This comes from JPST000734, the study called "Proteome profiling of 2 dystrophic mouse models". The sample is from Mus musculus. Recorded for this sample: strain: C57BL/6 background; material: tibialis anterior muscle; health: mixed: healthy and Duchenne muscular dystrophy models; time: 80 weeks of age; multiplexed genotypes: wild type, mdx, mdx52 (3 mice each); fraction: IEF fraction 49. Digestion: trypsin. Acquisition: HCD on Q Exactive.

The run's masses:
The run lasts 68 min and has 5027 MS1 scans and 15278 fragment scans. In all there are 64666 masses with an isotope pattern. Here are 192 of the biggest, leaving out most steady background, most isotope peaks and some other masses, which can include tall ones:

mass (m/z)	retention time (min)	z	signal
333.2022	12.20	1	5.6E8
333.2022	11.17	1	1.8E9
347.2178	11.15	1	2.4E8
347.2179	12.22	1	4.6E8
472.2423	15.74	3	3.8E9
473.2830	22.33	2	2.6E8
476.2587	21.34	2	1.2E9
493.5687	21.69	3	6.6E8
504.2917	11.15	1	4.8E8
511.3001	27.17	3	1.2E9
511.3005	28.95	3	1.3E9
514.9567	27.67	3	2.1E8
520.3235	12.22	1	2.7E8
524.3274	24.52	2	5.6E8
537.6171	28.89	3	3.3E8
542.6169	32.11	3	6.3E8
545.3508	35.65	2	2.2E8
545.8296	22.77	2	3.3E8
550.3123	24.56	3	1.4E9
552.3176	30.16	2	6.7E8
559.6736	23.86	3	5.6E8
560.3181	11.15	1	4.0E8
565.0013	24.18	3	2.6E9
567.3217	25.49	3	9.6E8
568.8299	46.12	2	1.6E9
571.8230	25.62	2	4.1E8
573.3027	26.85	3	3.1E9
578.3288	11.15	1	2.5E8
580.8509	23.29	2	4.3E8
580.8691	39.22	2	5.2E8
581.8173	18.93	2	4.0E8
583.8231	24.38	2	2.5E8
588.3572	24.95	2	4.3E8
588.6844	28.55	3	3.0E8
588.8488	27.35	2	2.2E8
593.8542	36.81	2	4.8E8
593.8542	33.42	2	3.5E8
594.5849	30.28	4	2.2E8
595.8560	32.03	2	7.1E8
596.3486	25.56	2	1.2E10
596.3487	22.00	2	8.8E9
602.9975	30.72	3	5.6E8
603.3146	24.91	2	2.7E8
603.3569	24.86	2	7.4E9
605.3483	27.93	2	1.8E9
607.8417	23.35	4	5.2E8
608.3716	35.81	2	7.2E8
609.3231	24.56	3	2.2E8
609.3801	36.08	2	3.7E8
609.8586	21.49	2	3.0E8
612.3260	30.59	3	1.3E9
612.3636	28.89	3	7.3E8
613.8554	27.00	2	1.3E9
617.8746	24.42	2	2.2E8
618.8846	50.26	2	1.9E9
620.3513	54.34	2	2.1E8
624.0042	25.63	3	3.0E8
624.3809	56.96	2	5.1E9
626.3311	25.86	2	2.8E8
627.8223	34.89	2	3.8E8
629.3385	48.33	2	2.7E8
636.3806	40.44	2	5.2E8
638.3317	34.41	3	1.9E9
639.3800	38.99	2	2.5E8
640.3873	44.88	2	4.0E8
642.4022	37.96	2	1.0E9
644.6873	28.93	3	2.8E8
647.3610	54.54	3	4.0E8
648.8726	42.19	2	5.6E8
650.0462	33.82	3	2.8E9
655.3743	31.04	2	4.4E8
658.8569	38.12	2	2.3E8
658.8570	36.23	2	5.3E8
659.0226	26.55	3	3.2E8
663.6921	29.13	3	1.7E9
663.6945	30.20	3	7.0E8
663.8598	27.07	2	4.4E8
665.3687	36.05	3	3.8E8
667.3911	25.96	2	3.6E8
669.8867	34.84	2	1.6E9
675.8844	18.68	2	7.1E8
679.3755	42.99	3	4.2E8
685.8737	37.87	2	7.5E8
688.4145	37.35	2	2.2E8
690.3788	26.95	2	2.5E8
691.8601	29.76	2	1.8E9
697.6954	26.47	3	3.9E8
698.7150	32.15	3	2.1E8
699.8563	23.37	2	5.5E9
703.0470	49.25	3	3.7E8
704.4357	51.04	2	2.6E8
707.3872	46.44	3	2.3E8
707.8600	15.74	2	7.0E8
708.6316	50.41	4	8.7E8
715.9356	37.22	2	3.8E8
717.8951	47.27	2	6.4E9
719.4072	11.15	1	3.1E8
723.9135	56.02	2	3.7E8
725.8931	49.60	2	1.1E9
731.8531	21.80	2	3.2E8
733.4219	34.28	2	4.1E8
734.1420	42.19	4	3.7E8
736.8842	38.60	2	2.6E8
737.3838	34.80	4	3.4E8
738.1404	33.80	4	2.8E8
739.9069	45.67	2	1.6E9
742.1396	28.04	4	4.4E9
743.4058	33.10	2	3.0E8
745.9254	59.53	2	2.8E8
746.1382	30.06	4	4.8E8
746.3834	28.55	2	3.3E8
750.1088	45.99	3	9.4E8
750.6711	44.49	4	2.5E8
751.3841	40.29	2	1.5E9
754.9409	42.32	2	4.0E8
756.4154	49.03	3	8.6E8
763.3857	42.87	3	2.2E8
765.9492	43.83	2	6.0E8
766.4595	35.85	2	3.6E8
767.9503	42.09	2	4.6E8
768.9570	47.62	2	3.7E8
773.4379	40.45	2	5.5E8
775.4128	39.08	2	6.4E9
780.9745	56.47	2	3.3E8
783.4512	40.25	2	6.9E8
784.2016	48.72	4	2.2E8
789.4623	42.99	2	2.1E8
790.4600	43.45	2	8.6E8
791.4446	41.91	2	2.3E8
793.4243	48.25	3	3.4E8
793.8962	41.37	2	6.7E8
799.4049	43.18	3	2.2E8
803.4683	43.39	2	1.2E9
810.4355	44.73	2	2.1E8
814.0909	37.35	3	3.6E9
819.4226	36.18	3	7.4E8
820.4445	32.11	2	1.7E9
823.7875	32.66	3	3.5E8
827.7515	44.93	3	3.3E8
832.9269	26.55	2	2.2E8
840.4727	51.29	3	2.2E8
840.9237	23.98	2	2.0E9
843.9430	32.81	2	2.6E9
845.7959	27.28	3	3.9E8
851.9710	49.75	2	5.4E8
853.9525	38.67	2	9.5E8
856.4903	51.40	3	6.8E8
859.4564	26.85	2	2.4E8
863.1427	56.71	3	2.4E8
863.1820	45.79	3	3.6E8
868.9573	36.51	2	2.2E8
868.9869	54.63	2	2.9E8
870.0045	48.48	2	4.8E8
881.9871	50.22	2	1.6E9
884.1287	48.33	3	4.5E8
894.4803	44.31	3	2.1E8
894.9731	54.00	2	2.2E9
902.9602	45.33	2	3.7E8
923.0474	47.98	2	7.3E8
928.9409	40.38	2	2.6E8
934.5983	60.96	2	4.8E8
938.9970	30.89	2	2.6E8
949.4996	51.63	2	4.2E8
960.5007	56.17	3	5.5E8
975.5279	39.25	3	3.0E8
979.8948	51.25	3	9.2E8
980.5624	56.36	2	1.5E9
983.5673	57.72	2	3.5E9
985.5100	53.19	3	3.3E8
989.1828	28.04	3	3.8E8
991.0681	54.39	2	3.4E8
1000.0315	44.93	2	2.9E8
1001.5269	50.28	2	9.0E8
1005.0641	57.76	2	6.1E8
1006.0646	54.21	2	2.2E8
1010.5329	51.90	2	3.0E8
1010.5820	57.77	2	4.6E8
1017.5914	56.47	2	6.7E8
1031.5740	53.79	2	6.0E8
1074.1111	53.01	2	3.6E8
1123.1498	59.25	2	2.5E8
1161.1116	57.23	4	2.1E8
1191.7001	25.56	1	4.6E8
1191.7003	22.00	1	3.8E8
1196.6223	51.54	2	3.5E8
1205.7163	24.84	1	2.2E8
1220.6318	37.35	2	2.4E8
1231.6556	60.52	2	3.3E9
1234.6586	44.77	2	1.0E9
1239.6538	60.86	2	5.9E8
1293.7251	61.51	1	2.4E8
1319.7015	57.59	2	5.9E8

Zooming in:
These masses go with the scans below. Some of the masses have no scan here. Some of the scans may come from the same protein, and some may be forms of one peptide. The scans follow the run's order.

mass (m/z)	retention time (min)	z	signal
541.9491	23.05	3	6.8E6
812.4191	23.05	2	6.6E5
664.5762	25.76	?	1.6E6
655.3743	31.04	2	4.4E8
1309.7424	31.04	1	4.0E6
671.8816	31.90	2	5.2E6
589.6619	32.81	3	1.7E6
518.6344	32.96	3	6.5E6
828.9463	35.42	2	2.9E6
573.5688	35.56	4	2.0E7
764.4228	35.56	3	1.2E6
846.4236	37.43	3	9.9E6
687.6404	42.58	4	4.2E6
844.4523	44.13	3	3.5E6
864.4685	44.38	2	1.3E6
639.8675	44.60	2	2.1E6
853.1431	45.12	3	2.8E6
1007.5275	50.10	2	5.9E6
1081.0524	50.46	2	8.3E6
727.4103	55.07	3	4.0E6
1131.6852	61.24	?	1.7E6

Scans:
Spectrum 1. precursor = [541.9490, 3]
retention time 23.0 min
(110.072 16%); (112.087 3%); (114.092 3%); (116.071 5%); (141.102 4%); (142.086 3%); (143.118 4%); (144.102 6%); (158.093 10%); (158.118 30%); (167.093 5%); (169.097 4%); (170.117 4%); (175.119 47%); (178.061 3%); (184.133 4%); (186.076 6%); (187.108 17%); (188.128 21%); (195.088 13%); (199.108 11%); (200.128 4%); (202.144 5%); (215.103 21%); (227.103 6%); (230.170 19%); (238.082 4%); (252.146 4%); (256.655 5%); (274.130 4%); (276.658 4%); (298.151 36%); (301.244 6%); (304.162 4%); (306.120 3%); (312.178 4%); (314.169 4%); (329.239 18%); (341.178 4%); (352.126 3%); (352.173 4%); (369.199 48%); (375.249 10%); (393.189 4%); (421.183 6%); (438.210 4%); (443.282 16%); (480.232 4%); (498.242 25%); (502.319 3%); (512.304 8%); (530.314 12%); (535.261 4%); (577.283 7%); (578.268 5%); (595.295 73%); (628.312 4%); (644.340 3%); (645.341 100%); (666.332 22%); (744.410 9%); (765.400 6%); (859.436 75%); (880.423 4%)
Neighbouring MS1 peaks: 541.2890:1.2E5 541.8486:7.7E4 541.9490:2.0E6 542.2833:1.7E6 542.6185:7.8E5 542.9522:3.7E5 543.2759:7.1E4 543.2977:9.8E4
Peptide call: (tmt)-VNSDVDVAPEGHR [high]
Protein: Multimerin-2 (Mmrn2, A6H6E2)
Assignments:
H immonium 110.072
R-17 immonium 112.087
AP-28 internal 141.102
y1-17 158.093
GH-28 internal 167.093
AP internal 169.097
y1 175.119
DV-28 internal 187.108
GH internal 195.088
PE-28 internal 199.108
DV internal 215.103
PE internal 227.103
tag ion 230.170
y5^2+ 298.151
a1 301.244
y2 312.178
VDV internal 314.169
b1 329.239
y3-17 352.173
y3 369.199
PEGH internal 421.183
b2 443.282
y4-18 480.232
y4 498.242
a3 502.319
b3-18 512.304
b3 530.314
y5-18 577.283
y5-17 578.268
y5 595.295
b4-17 628.312
b4 645.341
y6 666.332
b5 744.410
y7 765.400
b6 859.436
y8 880.423

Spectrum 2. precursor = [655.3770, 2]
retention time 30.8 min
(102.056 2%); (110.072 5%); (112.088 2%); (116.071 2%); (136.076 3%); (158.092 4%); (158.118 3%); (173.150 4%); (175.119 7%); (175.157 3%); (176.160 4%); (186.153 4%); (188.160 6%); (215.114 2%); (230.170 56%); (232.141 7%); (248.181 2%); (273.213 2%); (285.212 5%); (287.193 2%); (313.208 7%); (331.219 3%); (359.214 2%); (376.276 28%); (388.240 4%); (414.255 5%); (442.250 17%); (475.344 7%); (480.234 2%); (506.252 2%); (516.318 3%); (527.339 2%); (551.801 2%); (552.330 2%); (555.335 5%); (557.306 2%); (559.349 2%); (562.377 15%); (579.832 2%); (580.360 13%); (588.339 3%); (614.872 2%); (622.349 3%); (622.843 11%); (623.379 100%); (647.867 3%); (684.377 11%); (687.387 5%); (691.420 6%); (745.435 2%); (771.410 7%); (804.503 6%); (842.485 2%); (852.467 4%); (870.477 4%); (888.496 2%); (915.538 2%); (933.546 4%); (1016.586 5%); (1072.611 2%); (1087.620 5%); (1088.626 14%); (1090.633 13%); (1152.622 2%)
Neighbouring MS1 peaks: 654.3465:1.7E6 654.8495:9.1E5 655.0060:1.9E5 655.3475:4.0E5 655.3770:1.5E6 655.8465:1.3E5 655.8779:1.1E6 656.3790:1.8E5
Peptide call: (tmt)-M(ox)ELESVK(tmt) [fairly high]
Protein: Nuclear distribution protein nudE homolog 1 (Nde1, Q9CZA6)
Assignments:
E immonium 102.056
tag ion 230.170
y1 376.276
b2-64 442.250
y2 475.344
b2 506.252
b3-64 555.335
y3 562.377
prec-64^2+ 623.379
b4-64 684.377
y4 691.420
b5-64 771.410
y5 804.503
b6-64 870.477
y6-18 915.538
y6 933.546

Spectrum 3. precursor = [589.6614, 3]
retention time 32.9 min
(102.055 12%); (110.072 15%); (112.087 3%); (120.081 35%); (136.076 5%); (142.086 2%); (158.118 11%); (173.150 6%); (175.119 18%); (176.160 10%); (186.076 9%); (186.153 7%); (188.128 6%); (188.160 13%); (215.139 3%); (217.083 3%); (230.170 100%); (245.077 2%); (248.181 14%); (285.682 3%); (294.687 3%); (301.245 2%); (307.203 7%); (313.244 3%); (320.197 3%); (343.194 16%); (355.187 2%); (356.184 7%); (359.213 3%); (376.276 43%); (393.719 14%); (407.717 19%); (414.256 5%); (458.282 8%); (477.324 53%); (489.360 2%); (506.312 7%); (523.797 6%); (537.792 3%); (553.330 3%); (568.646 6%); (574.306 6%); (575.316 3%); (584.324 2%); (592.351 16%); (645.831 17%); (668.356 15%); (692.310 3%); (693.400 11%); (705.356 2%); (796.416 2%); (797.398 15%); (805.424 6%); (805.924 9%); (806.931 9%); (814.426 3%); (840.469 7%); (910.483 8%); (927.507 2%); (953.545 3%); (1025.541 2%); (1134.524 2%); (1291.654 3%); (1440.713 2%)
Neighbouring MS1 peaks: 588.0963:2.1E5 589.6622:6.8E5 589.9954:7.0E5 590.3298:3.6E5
Peptide call: (tmt)-PSRDELFTDTK(tmt) [high]
Protein: Carnitine O-palmitoyltransferase 2, mitochondrial (Cpt2, P52825)
Assignments:
E immonium 102.055
R-17 immonium 112.087
F immonium 120.081
TD internal 217.083
tag ion 230.170
DE internal 245.077
b3^2+ 285.682
b4^2+ 343.194
y1 376.276
b5^2+ 407.717
b2 414.256
y2 477.324
b7^2+ 537.792
b3-17 553.330
y3 592.351
b9^2+ 645.831
b4-17 668.356
y4 693.400
b5-18 796.416
b5-17 797.398
b5 814.426
y5 840.469
b6-17 910.483
b6 927.507
y6 953.545

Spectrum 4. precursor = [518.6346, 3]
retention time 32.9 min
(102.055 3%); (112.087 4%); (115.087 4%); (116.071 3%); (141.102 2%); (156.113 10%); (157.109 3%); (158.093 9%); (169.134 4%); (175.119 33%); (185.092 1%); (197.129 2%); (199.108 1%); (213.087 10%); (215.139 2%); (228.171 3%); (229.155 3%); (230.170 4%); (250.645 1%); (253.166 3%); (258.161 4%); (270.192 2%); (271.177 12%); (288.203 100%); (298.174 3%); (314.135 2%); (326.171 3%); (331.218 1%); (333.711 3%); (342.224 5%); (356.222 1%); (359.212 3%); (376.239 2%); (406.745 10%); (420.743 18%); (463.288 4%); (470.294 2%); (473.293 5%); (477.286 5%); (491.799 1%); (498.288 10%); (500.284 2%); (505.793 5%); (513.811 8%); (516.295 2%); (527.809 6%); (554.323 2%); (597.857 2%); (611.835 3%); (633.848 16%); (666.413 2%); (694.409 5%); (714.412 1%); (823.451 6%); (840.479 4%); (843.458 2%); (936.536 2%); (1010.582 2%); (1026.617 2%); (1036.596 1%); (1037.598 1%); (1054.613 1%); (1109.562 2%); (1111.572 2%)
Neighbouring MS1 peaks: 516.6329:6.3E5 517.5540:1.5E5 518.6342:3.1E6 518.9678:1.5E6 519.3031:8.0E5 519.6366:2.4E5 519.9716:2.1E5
Peptide call: (tmt)-ERPVELTPDLR [high]
Protein: Transforming, acidic coiled-coil containing protein 2 (Tacc2, E9Q8T1)
Assignments:
E immonium 102.055
R-17 immonium 112.087
y1-18 157.109
y1-17 158.093
PV-28 internal 169.134
y1 175.119
PD-28 internal 185.092
PV internal 197.129
TP internal 199.108
PD internal 213.087
LT internal 215.139
tag ion 230.170
y4^2+ 250.645
b2^2+ 258.161
y2-18 270.192
y2-17 271.177
y2 288.203
b3-17^2+ 298.174
TPD internal 314.135
PVE internal 326.171
a1 331.218
b4^2+ 356.222
b1 359.212
b5^2+ 420.743
b6^2+ 477.286
b2-17 498.288
y4 500.284
b7^2+ 527.809
b9^2+ 633.848
b4-17 694.409
y6 714.412
b5-17 823.451
b5 840.479
y7 843.458
b6-17 936.536
a7 1026.617
b7-18 1036.596
b7-18 M+1 1037.598
b7 1054.613

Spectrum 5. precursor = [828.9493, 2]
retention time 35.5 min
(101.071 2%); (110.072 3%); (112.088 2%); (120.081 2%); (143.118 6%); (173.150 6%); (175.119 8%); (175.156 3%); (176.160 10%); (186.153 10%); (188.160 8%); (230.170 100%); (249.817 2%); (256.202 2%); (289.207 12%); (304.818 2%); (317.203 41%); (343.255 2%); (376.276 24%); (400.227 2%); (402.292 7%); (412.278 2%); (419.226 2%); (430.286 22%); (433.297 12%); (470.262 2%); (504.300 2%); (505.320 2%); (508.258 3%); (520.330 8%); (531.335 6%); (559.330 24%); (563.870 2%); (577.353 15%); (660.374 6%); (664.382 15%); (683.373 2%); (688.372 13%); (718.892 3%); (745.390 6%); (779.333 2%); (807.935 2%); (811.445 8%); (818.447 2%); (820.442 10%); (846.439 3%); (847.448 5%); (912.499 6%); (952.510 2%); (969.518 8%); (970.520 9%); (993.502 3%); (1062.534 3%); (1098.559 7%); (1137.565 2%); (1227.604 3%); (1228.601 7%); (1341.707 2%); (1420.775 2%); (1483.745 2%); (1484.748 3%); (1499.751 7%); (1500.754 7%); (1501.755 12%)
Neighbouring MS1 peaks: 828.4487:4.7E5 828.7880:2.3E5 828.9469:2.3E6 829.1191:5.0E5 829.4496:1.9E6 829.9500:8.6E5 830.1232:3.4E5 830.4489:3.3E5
Peptide call: (tmt)-SLEEGTFSGSGK(tmt) [high]
Protein: Leucine-rich repeat-containing protein 38 (Lrrc38, A2VDH3)
Assignments:
F immonium 120.081
tag ion 230.170
a1 289.207
b1 317.203
y1 376.276
a2 402.292
b2-18 412.278
b2 430.286
y2 433.297
y3 520.330
a3 531.335
b3 559.330
y4 577.353
a4 660.374
y5 664.382
b4 688.372
b5 745.390
y6 811.445
a6 818.447
b6 846.439
y7 912.499
y8 969.518
y8 M+1 970.520
b7 993.502
b8-18 1062.534
y9 1098.559
b9 1137.565
y10 1227.604

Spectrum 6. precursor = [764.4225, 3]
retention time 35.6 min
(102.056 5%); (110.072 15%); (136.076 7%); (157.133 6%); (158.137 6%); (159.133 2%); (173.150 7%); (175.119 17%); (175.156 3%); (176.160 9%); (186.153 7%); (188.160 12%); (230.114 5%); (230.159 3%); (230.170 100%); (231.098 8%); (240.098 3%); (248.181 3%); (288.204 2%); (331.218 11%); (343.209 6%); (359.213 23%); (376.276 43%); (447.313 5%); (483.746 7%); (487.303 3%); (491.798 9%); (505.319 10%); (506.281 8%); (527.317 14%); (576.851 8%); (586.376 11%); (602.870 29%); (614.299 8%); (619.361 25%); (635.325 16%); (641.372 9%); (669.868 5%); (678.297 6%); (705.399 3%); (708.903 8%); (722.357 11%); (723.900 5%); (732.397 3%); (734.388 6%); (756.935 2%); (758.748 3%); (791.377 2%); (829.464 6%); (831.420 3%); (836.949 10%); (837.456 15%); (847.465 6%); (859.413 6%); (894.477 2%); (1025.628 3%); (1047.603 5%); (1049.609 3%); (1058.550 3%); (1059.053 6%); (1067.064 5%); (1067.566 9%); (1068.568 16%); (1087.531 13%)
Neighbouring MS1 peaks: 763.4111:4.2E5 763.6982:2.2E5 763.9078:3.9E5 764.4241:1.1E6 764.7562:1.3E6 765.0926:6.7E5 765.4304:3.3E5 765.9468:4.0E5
Peptide call: (tmt)-EFESHLDK(tmt)LDNEK(tmt) [high]
Protein: N-lysine methyltransferase SMYD2 (Smyd2, Q8R5A0)
Assignments:
E immonium 102.056
H immonium 110.072
tag ion 230.170
a1 331.218
b1 359.213
y1 376.276
y2-18 487.303
y2 505.319
b2 506.281
LDK(tmt) internal 586.376
y6^2+ 602.870
y3 619.361
b3 635.325
b4 722.357
y4 734.388
prec-17^3+ 758.748
y5-18 829.464
a5 831.420
b10^2+ 836.949
b10^2+ M+1 837.456
y5 847.465
b5 859.413
b7 1087.531

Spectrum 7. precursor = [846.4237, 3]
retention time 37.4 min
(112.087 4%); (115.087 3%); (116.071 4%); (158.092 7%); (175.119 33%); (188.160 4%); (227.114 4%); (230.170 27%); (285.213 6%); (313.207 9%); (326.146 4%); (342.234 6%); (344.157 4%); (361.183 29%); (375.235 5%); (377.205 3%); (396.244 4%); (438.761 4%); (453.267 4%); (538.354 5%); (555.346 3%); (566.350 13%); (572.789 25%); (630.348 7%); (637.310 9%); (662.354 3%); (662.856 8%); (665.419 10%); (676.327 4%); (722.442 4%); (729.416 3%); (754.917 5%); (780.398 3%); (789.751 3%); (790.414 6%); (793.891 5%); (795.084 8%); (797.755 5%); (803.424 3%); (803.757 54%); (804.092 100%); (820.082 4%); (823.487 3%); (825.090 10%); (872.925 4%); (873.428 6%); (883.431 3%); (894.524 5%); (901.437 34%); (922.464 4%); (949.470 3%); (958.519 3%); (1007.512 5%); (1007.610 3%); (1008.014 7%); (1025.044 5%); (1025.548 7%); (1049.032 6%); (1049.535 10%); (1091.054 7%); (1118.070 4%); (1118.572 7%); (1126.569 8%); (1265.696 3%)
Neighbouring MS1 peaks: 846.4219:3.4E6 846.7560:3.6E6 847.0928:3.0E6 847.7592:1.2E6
Peptide call: (tmt)-M(ox)M(ox)GLVGTALEESRPGASVEGER [high]
Protein: Transforming, acidic coiled-coil containing protein 2 (Tacc2, E9Q8T1)
Assignments:
R-17 immonium 112.087
y1-17 158.092
y1 175.119
tag ion 230.170
y3-17 344.157
y3 361.183
b1 377.205
y11^2+ 572.789
b4-64 630.348
y12^2+ 637.310
y6 676.327
b5-64 729.416
y15^2+ 793.891
prec-64^3+ 825.090
y17^2+ 872.925
y17^2+ M+1 873.428
y9-18 883.431
y9 901.437
y18^2+ 922.464
b8-64 958.519
y20^2+ 1007.512
y20^2+ M+1 1008.014
y11-18 1126.569

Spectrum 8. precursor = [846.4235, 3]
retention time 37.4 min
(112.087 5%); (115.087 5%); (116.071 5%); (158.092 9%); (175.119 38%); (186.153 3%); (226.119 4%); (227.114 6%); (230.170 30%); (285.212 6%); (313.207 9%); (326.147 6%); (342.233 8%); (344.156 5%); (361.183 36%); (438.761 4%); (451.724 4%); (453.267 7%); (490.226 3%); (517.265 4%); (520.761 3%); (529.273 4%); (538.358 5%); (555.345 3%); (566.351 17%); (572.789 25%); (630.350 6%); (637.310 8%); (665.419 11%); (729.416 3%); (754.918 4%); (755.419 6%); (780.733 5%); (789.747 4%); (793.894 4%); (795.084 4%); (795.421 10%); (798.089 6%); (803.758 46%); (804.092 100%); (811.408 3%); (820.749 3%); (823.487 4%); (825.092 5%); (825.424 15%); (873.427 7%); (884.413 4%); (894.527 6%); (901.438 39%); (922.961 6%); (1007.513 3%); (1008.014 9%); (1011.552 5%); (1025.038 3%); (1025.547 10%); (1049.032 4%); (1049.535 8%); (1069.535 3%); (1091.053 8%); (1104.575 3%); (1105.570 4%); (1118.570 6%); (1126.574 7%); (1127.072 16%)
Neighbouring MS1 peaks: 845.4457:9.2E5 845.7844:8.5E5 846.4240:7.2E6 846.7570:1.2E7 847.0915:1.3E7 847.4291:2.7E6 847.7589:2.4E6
The same precursor as scan 7 and at about the same time. Recurring here: that scan's y1, y3, y9, y11^2+, y12^2+, y15^2+ and y20^2+.
Peptide call: (tmt)-M(ox)M(ox)GLVGTALEESRPGASVEGER [fairly high]
Protein: Transforming, acidic coiled-coil containing protein 2 (Tacc2, E9Q8T1)
Assignments:
R-17 immonium 112.087
y1-17 158.092
y1 175.119
PGA internal 226.119
tag ion 230.170
y3-17 344.156
y3 361.183
y4 490.226
b3-64 517.265
y10-17^2+ 520.761
y10^2+ 529.273
y11^2+ 572.789
b4-64 630.350
y12^2+ 637.310
b5-64 729.416
y15^2+ 793.894
prec-64^3+ 825.092
y9-17 884.413
y9 901.438
b16-17^2+ 922.961
y20^2+ 1007.513

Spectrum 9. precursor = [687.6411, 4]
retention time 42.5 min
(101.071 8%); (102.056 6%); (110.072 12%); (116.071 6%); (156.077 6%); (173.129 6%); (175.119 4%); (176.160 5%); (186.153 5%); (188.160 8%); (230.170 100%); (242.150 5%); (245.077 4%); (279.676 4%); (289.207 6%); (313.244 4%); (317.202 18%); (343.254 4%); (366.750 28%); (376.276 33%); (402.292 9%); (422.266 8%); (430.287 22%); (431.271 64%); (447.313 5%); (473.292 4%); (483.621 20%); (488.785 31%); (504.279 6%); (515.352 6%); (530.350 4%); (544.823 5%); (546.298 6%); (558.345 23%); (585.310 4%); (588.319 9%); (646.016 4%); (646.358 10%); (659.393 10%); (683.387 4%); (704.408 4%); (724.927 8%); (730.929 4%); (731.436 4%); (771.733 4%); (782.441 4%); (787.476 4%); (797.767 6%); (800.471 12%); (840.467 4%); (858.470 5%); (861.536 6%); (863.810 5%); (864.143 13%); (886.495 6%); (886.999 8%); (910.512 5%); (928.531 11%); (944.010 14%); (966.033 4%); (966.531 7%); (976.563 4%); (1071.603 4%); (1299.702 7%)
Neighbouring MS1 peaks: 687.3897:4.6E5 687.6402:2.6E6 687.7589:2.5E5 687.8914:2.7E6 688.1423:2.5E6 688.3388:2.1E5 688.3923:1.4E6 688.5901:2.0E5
Peptide call: (tmt)-SIQEIQE(me)LDK(tmt)DDESLRK(tmt) [fairly high]
Protein: Rho GDP-dissociation inhibitor 1 (Arhgdia, Q99PT1)
Assignments:
Q immonium 101.071
E immonium 102.056
tag ion 230.170
IQ internal 242.150
DE internal 245.077
a1 289.207
b1 317.202
y4^2+ 366.750
y1 376.276
a2 402.292
y5-18^2+ 422.266
b2 430.287
y5^2+ 431.271
DK(tmt) internal 473.292
y8^3+ 483.621
y6^2+ 488.785
y2-17 515.352
a3 530.350
y7^2+ 546.298
b3 558.345
DK(tmt)D internal 588.319
prec-17^4+ 683.387
y8^2+ 724.927
y9^2+ 782.441
b5 800.471
y5 861.536
b11^2+ 886.495
b11^2+ M+1 886.999
y11^2+ 910.512
b6 928.531
b12^2+ 944.010
y12-17^2+ 966.033
y12-17^2+ M+1 966.531
y6 976.563
b9 1299.702

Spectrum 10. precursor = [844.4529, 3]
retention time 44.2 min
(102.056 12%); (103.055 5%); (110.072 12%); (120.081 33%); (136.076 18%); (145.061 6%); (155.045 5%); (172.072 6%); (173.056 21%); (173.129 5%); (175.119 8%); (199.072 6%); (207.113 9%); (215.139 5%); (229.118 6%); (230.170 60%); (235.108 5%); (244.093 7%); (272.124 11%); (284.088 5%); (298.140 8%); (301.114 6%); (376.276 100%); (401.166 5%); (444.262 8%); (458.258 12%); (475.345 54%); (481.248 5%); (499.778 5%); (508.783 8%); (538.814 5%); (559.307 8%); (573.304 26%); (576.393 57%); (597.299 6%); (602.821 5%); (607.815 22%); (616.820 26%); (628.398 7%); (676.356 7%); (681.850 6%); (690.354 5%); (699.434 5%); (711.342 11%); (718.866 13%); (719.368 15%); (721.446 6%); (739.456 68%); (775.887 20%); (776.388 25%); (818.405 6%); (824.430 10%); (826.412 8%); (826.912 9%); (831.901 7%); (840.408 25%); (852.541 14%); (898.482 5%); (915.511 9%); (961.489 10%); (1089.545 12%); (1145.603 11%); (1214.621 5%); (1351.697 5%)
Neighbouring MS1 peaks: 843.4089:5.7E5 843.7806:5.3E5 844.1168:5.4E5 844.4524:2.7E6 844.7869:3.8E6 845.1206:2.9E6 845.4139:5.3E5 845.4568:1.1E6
Peptide call: (tmt)-RLEASETESFGNEIYTVK(tmt) [high]
Protein: mRNA cap guanine-N(7) methyltransferase (Rnmt, Q9D0L8)
Assignments:
E immonium 102.056
F immonium 120.081
Y immonium 136.076
GN internal 172.072
SF-28 internal 207.113
tag ion 230.170
SF internal 235.108
NE internal 244.093
GNE internal 301.114
y1 376.276
b6^2+ 458.258
y2 475.345
b7-18^2+ 499.778
b7^2+ 508.783
b8^2+ 573.304
y3 576.393
b9-18^2+ 607.815
b9^2+ 616.820
b3 628.398
b10^2+ 690.354
b4 699.434
b11^2+ 718.866
b11^2+ M+1 719.368
y4-18 721.446
y4 739.456
b12^2+ 775.887
b12^2+ M+1 776.388
b13-17^2+ 831.901
b13^2+ 840.408
y5 852.541
b6-17 898.482
b6 915.511
b8 1145.603
b9-18 1214.621

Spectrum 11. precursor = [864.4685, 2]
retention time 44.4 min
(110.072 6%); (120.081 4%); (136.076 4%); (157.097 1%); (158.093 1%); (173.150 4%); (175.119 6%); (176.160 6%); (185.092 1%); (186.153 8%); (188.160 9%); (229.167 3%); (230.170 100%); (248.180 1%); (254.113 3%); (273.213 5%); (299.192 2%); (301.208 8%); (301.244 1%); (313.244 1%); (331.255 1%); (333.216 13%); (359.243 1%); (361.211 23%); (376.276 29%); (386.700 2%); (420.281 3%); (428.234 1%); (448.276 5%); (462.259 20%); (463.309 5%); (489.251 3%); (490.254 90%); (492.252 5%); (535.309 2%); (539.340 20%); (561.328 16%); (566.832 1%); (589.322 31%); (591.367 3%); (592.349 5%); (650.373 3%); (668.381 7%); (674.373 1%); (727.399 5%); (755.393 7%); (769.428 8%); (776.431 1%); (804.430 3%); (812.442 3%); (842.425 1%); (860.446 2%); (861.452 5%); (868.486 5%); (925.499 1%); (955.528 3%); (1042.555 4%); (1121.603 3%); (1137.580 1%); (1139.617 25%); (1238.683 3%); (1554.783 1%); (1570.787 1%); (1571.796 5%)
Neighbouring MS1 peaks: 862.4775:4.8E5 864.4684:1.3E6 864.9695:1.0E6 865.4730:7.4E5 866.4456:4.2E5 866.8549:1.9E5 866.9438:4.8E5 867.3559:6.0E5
Peptide call: (tmt)-MEVPSSVTEYK(tmt) [high]
Protein: Mannose-6-phosphate isomerase (Mpi, Q924M7)
Assignments:
Y immonium 136.076
PS-28 internal 157.097
PS internal 185.092
tag ion 230.170
a1 333.216
b1 361.211
y1 376.276
a2 462.259
b2 490.254
y2 539.340
a3 561.328
b3 589.322
y3-18 650.373
y3 668.381
b5-18 755.393
y4 769.428
b6-18 842.425
b6 860.446
y6 955.528
y7 1042.555
y8-18 1121.603
y8 1139.617
y9 1238.683

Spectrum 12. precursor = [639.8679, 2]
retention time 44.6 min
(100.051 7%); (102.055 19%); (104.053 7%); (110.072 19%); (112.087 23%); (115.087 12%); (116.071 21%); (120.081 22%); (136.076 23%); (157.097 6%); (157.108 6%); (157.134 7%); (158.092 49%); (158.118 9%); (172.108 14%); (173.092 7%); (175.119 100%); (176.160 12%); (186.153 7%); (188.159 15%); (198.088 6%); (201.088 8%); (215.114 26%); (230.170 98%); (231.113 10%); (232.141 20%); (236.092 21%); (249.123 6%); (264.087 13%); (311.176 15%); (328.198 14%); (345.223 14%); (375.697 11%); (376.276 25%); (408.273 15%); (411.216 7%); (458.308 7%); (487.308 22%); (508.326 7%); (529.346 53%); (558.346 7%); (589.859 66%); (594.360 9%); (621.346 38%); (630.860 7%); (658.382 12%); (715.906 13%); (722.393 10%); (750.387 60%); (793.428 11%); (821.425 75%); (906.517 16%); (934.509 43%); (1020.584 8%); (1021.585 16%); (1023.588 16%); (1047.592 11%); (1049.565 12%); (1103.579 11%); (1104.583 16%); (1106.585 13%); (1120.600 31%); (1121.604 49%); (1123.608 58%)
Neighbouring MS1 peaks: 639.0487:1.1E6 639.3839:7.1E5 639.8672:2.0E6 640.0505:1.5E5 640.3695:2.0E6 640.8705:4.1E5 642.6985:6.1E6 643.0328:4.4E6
Peptide call: (tmt)-YK(succ)EALLGR [fairly high]
Protein: Rho GDP-dissociation inhibitor 1 (Arhgdia, Q99PT1)
Assignments:
E immonium 102.055
R-17 immonium 112.087
Y immonium 136.076
y1-18 157.108
y1-17 158.092
EA-28 internal 173.092
y1 175.119
EA internal 201.088
y2-17 215.114
tag ion 230.170
y2 232.141
y3-17 328.198
y3 345.223
b4^2+ 411.216
y4 458.308
y5 529.346
b2 621.346
prec-18^2+ 630.860
y6 658.382
a3 722.393
b3 750.387
a4 793.428
b4 821.425
a5 906.517
b5 934.509
b6 1047.592

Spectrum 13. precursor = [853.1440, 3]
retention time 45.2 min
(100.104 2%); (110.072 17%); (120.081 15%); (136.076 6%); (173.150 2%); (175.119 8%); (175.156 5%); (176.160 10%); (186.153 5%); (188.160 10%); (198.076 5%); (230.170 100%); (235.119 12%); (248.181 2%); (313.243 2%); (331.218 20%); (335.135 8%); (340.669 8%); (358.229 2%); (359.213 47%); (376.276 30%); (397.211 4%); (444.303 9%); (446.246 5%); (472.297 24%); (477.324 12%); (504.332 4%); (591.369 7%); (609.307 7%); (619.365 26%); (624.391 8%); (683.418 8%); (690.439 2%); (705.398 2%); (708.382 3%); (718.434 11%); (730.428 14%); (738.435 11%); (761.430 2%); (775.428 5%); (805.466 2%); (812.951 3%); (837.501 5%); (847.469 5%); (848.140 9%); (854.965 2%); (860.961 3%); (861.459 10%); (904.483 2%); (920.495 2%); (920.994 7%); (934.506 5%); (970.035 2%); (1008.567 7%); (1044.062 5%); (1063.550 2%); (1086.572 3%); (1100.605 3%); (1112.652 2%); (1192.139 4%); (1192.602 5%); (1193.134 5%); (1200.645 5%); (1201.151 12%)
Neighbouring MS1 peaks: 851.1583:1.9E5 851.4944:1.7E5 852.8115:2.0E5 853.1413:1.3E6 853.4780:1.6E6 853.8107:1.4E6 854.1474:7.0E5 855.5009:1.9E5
Peptide call: (tmt)-EIFVSEEEK(tmt)GNVNFTK(tmt) [high]
Protein: Xin actin-binding repeat-containing protein 2 (Xirp2, Q4U4S6)
Assignments:
F immonium 120.081
tag ion 230.170
a1 331.218
b1 359.213
y1 376.276
a2 444.303
b2 472.297
y2 477.324
a3 591.369
b3 619.365
y3 624.391
y8^2+ 683.418
a4 690.439
b4 718.434
y4 738.435
b9^2+ 775.428
b5 805.466
y5 837.501
prec-17^3+ 847.469
b11^2+ 860.961
y12^2+ 920.495
b6 934.506
y13^2+ 970.035
y7 1008.567
b7 1063.550
b8 1192.602

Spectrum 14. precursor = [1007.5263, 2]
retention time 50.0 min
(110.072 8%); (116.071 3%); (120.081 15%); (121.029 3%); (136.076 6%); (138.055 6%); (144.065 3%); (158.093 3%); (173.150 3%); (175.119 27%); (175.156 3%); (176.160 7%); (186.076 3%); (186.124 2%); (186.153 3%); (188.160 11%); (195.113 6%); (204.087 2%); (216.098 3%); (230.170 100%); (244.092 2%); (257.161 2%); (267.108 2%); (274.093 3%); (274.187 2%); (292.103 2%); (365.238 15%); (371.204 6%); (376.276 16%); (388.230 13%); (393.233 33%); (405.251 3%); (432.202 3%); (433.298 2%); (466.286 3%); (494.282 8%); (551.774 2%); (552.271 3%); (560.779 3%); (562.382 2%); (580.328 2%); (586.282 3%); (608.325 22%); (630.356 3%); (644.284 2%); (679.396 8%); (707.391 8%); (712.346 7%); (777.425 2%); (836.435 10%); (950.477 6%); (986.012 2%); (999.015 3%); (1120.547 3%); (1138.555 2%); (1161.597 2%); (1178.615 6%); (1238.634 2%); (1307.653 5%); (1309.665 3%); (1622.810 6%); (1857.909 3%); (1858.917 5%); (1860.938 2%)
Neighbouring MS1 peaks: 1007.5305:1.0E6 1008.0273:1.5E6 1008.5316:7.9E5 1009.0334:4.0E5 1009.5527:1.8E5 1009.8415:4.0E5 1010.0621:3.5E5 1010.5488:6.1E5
Peptide call: (tmt)-YTNVENTSVFLENVR [high]
Protein: Calcium uptake protein 3, mitochondrial (Micu3, Q9CTY5)
Assignments:
F immonium 120.081
Y immonium 136.076
y1-17 158.093
y1 175.119
TN internal 216.098
tag ion 230.170
EN internal 244.092
y2-17 257.161
y2 274.187
a1 365.238
y3-17 371.204
y3 388.230
b1 393.233
a2 466.286
b2 494.282
a3 580.328
b3 608.325
y5 630.356
a4 679.396
b4 707.391
y6 777.425
b5 836.435
b6 950.477
prec-17^2+ 999.015
b8-18 1120.547
b8 1138.555
y10-17 1161.597
y10 1178.615
y11 1307.653

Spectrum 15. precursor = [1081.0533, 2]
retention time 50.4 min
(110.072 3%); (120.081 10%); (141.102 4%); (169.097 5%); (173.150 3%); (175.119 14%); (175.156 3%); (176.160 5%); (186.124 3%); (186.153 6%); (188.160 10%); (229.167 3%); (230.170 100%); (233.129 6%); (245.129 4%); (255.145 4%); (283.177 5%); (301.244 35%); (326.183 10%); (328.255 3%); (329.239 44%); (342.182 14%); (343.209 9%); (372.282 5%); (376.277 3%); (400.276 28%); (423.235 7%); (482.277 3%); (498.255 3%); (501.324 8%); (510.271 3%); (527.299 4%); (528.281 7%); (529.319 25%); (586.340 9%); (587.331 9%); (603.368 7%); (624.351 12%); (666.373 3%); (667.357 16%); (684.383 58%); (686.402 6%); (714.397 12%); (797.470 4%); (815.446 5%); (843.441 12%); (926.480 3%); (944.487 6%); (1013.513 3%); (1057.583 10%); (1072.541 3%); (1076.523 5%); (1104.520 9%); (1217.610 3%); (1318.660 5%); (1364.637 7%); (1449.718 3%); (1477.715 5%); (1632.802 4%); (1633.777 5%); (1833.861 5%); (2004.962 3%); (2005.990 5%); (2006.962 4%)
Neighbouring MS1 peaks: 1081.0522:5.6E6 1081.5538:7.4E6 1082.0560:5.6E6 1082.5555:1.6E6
Peptide call: (tmt)-VAEGQETC(cam)PYLPPFPAR [high]
Protein: Large ribosomal subunit protein mL38 (Mrpl38, Q8K2M0)
Assignments:
F immonium 120.081
PA-28 internal 141.102
PA internal 169.097
y1 175.119
tag ion 230.170
PF internal 245.129
a1 301.244
y3-17 326.183
b1 329.239
PPF internal 342.182
y3 343.209
a2 372.282
b2 400.276
a3 501.324
PPFPA internal 510.271
b3 529.319
b4 586.340
y5 587.331
y6-17 667.357
y6 684.383
a5 686.402
b5 714.397
y7 797.470
a6 815.446
b6 843.441
b7-18 926.480
b7 944.487
y9 1057.583
prec-17^2+ 1072.541
a8 1076.523
b8 1104.520
y10 1217.610
y11 1318.660
b10 1364.637
a11 1449.718
b11 1477.715

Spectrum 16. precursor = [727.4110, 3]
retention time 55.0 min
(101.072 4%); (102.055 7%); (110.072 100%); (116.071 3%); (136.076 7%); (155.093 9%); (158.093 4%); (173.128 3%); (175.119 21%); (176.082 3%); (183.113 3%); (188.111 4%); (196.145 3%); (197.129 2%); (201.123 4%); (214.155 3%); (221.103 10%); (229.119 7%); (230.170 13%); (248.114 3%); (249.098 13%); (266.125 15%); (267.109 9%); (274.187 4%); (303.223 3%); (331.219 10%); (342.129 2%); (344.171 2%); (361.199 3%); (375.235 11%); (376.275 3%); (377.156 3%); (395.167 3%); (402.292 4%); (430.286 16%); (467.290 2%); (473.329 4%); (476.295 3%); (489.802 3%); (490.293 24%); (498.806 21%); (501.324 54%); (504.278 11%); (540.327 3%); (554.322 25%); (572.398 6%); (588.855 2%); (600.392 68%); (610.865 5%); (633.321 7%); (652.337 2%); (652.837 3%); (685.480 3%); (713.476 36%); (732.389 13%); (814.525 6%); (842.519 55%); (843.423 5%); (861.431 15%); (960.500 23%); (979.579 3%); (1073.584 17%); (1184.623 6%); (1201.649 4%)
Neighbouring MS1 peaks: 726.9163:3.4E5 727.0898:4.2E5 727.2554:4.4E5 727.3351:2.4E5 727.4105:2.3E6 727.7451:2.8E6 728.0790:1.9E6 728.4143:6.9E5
Peptide call: (tmt)-TVAVLEHQLVEVEETVR [high]
Protein: Tripartite motif-containing protein 72 (Trim72, Q1XH17)
Assignments:
Q immonium 101.072
E immonium 102.055
H immonium 110.072
y1-17 158.093
TV-28 internal 173.128
y1 175.119
TV-18 internal 183.113
TV internal 201.123
VE internal 229.119
tag ion 230.170
EH-18 internal 249.098
HQ internal 266.125
EH internal 267.109
y2 274.187
a1 303.223
b1 331.219
y3 375.235
EHQ-18 internal 377.156
EHQ internal 395.167
a2 402.292
b2 430.286
a3 473.329
b7^2+ 490.293
b3 501.324
y4 504.278
b8^2+ 554.322
a4 572.398
b4 600.392
b9^2+ 610.865
y5 633.321
a5 685.480
b5 713.476
y6 732.389
a6 814.525
b6 842.519
y7-18 843.423
y7 861.431
y8 960.500
b7 979.579
y9 1073.584
y10-17 1184.623
y10 1201.649

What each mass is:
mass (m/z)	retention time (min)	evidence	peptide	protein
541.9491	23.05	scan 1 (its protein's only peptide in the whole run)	(tmt)-VNSDVDVAPEGHR	Mmrn2 (rests on one peptide)
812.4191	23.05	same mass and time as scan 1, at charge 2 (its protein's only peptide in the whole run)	(tmt)-VNSDVDVAPEGHR	Mmrn2 (rests on one peptide)
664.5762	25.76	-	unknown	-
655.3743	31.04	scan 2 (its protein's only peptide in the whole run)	(tmt)-M(ox)ELESVK(tmt)	Nde1 (rests on one peptide)
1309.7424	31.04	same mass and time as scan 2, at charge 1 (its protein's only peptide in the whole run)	(tmt)-M(ox)ELESVK(tmt)	Nde1 (rests on one peptide)
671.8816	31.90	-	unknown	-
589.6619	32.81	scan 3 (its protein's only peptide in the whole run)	(tmt)-PSRDELFTDTK(tmt)	Cpt2 (rests on one peptide)
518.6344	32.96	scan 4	(tmt)-ERPVELTPDLR	Tacc2
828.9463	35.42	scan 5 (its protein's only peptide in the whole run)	(tmt)-SLEEGTFSGSGK(tmt)	Lrrc38 (rests on one peptide)
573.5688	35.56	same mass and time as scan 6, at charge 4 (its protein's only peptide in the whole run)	(tmt)-EFESHLDK(tmt)LDNEK(tmt)	Smyd2 (rests on one peptide)
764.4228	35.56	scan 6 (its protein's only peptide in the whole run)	(tmt)-EFESHLDK(tmt)LDNEK(tmt)	Smyd2 (rests on one peptide)
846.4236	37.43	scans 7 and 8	(tmt)-M(ox)M(ox)GLVGTALEESRPGASVEGER	Tacc2
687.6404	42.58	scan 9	(tmt)-SIQEIQE(me)LDK(tmt)DDESLRK(tmt)	Arhgdia
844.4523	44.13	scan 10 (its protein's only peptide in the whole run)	(tmt)-RLEASETESFGNEIYTVK(tmt)	Rnmt (rests on one peptide)
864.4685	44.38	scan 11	(tmt)-MEVPSSVTEYK(tmt)	Mpi
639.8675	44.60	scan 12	(tmt)-YK(succ)EALLGR	Arhgdia
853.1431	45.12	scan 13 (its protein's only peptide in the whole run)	(tmt)-EIFVSEEEK(tmt)GNVNFTK(tmt)	Xirp2 (rests on one peptide)
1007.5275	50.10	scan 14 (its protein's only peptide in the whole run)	(tmt)-YTNVENTSVFLENVR	Micu3 (rests on one peptide)
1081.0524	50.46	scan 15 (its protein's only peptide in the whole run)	(tmt)-VAEGQETC(cam)PYLPPFPAR	Mrpl38 (rests on one peptide)
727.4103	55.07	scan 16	(tmt)-TVAVLEHQLVEVEETVR	Trim72
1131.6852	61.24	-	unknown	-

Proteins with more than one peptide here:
- Scans 4, 7 and 8: 2 peptides of Transforming, acidic coiled-coil containing protein 2 (Tacc2, E9Q8T1). These scans cover residues 1315-1325 and 1440-1461 of its 2879 residues.
- Scans 9 and 12: 2 peptides of Rho GDP-dissociation inhibitor 1 (Arhgdia, Q99PT1). These scans cover residues 34-58 of its 204 residues.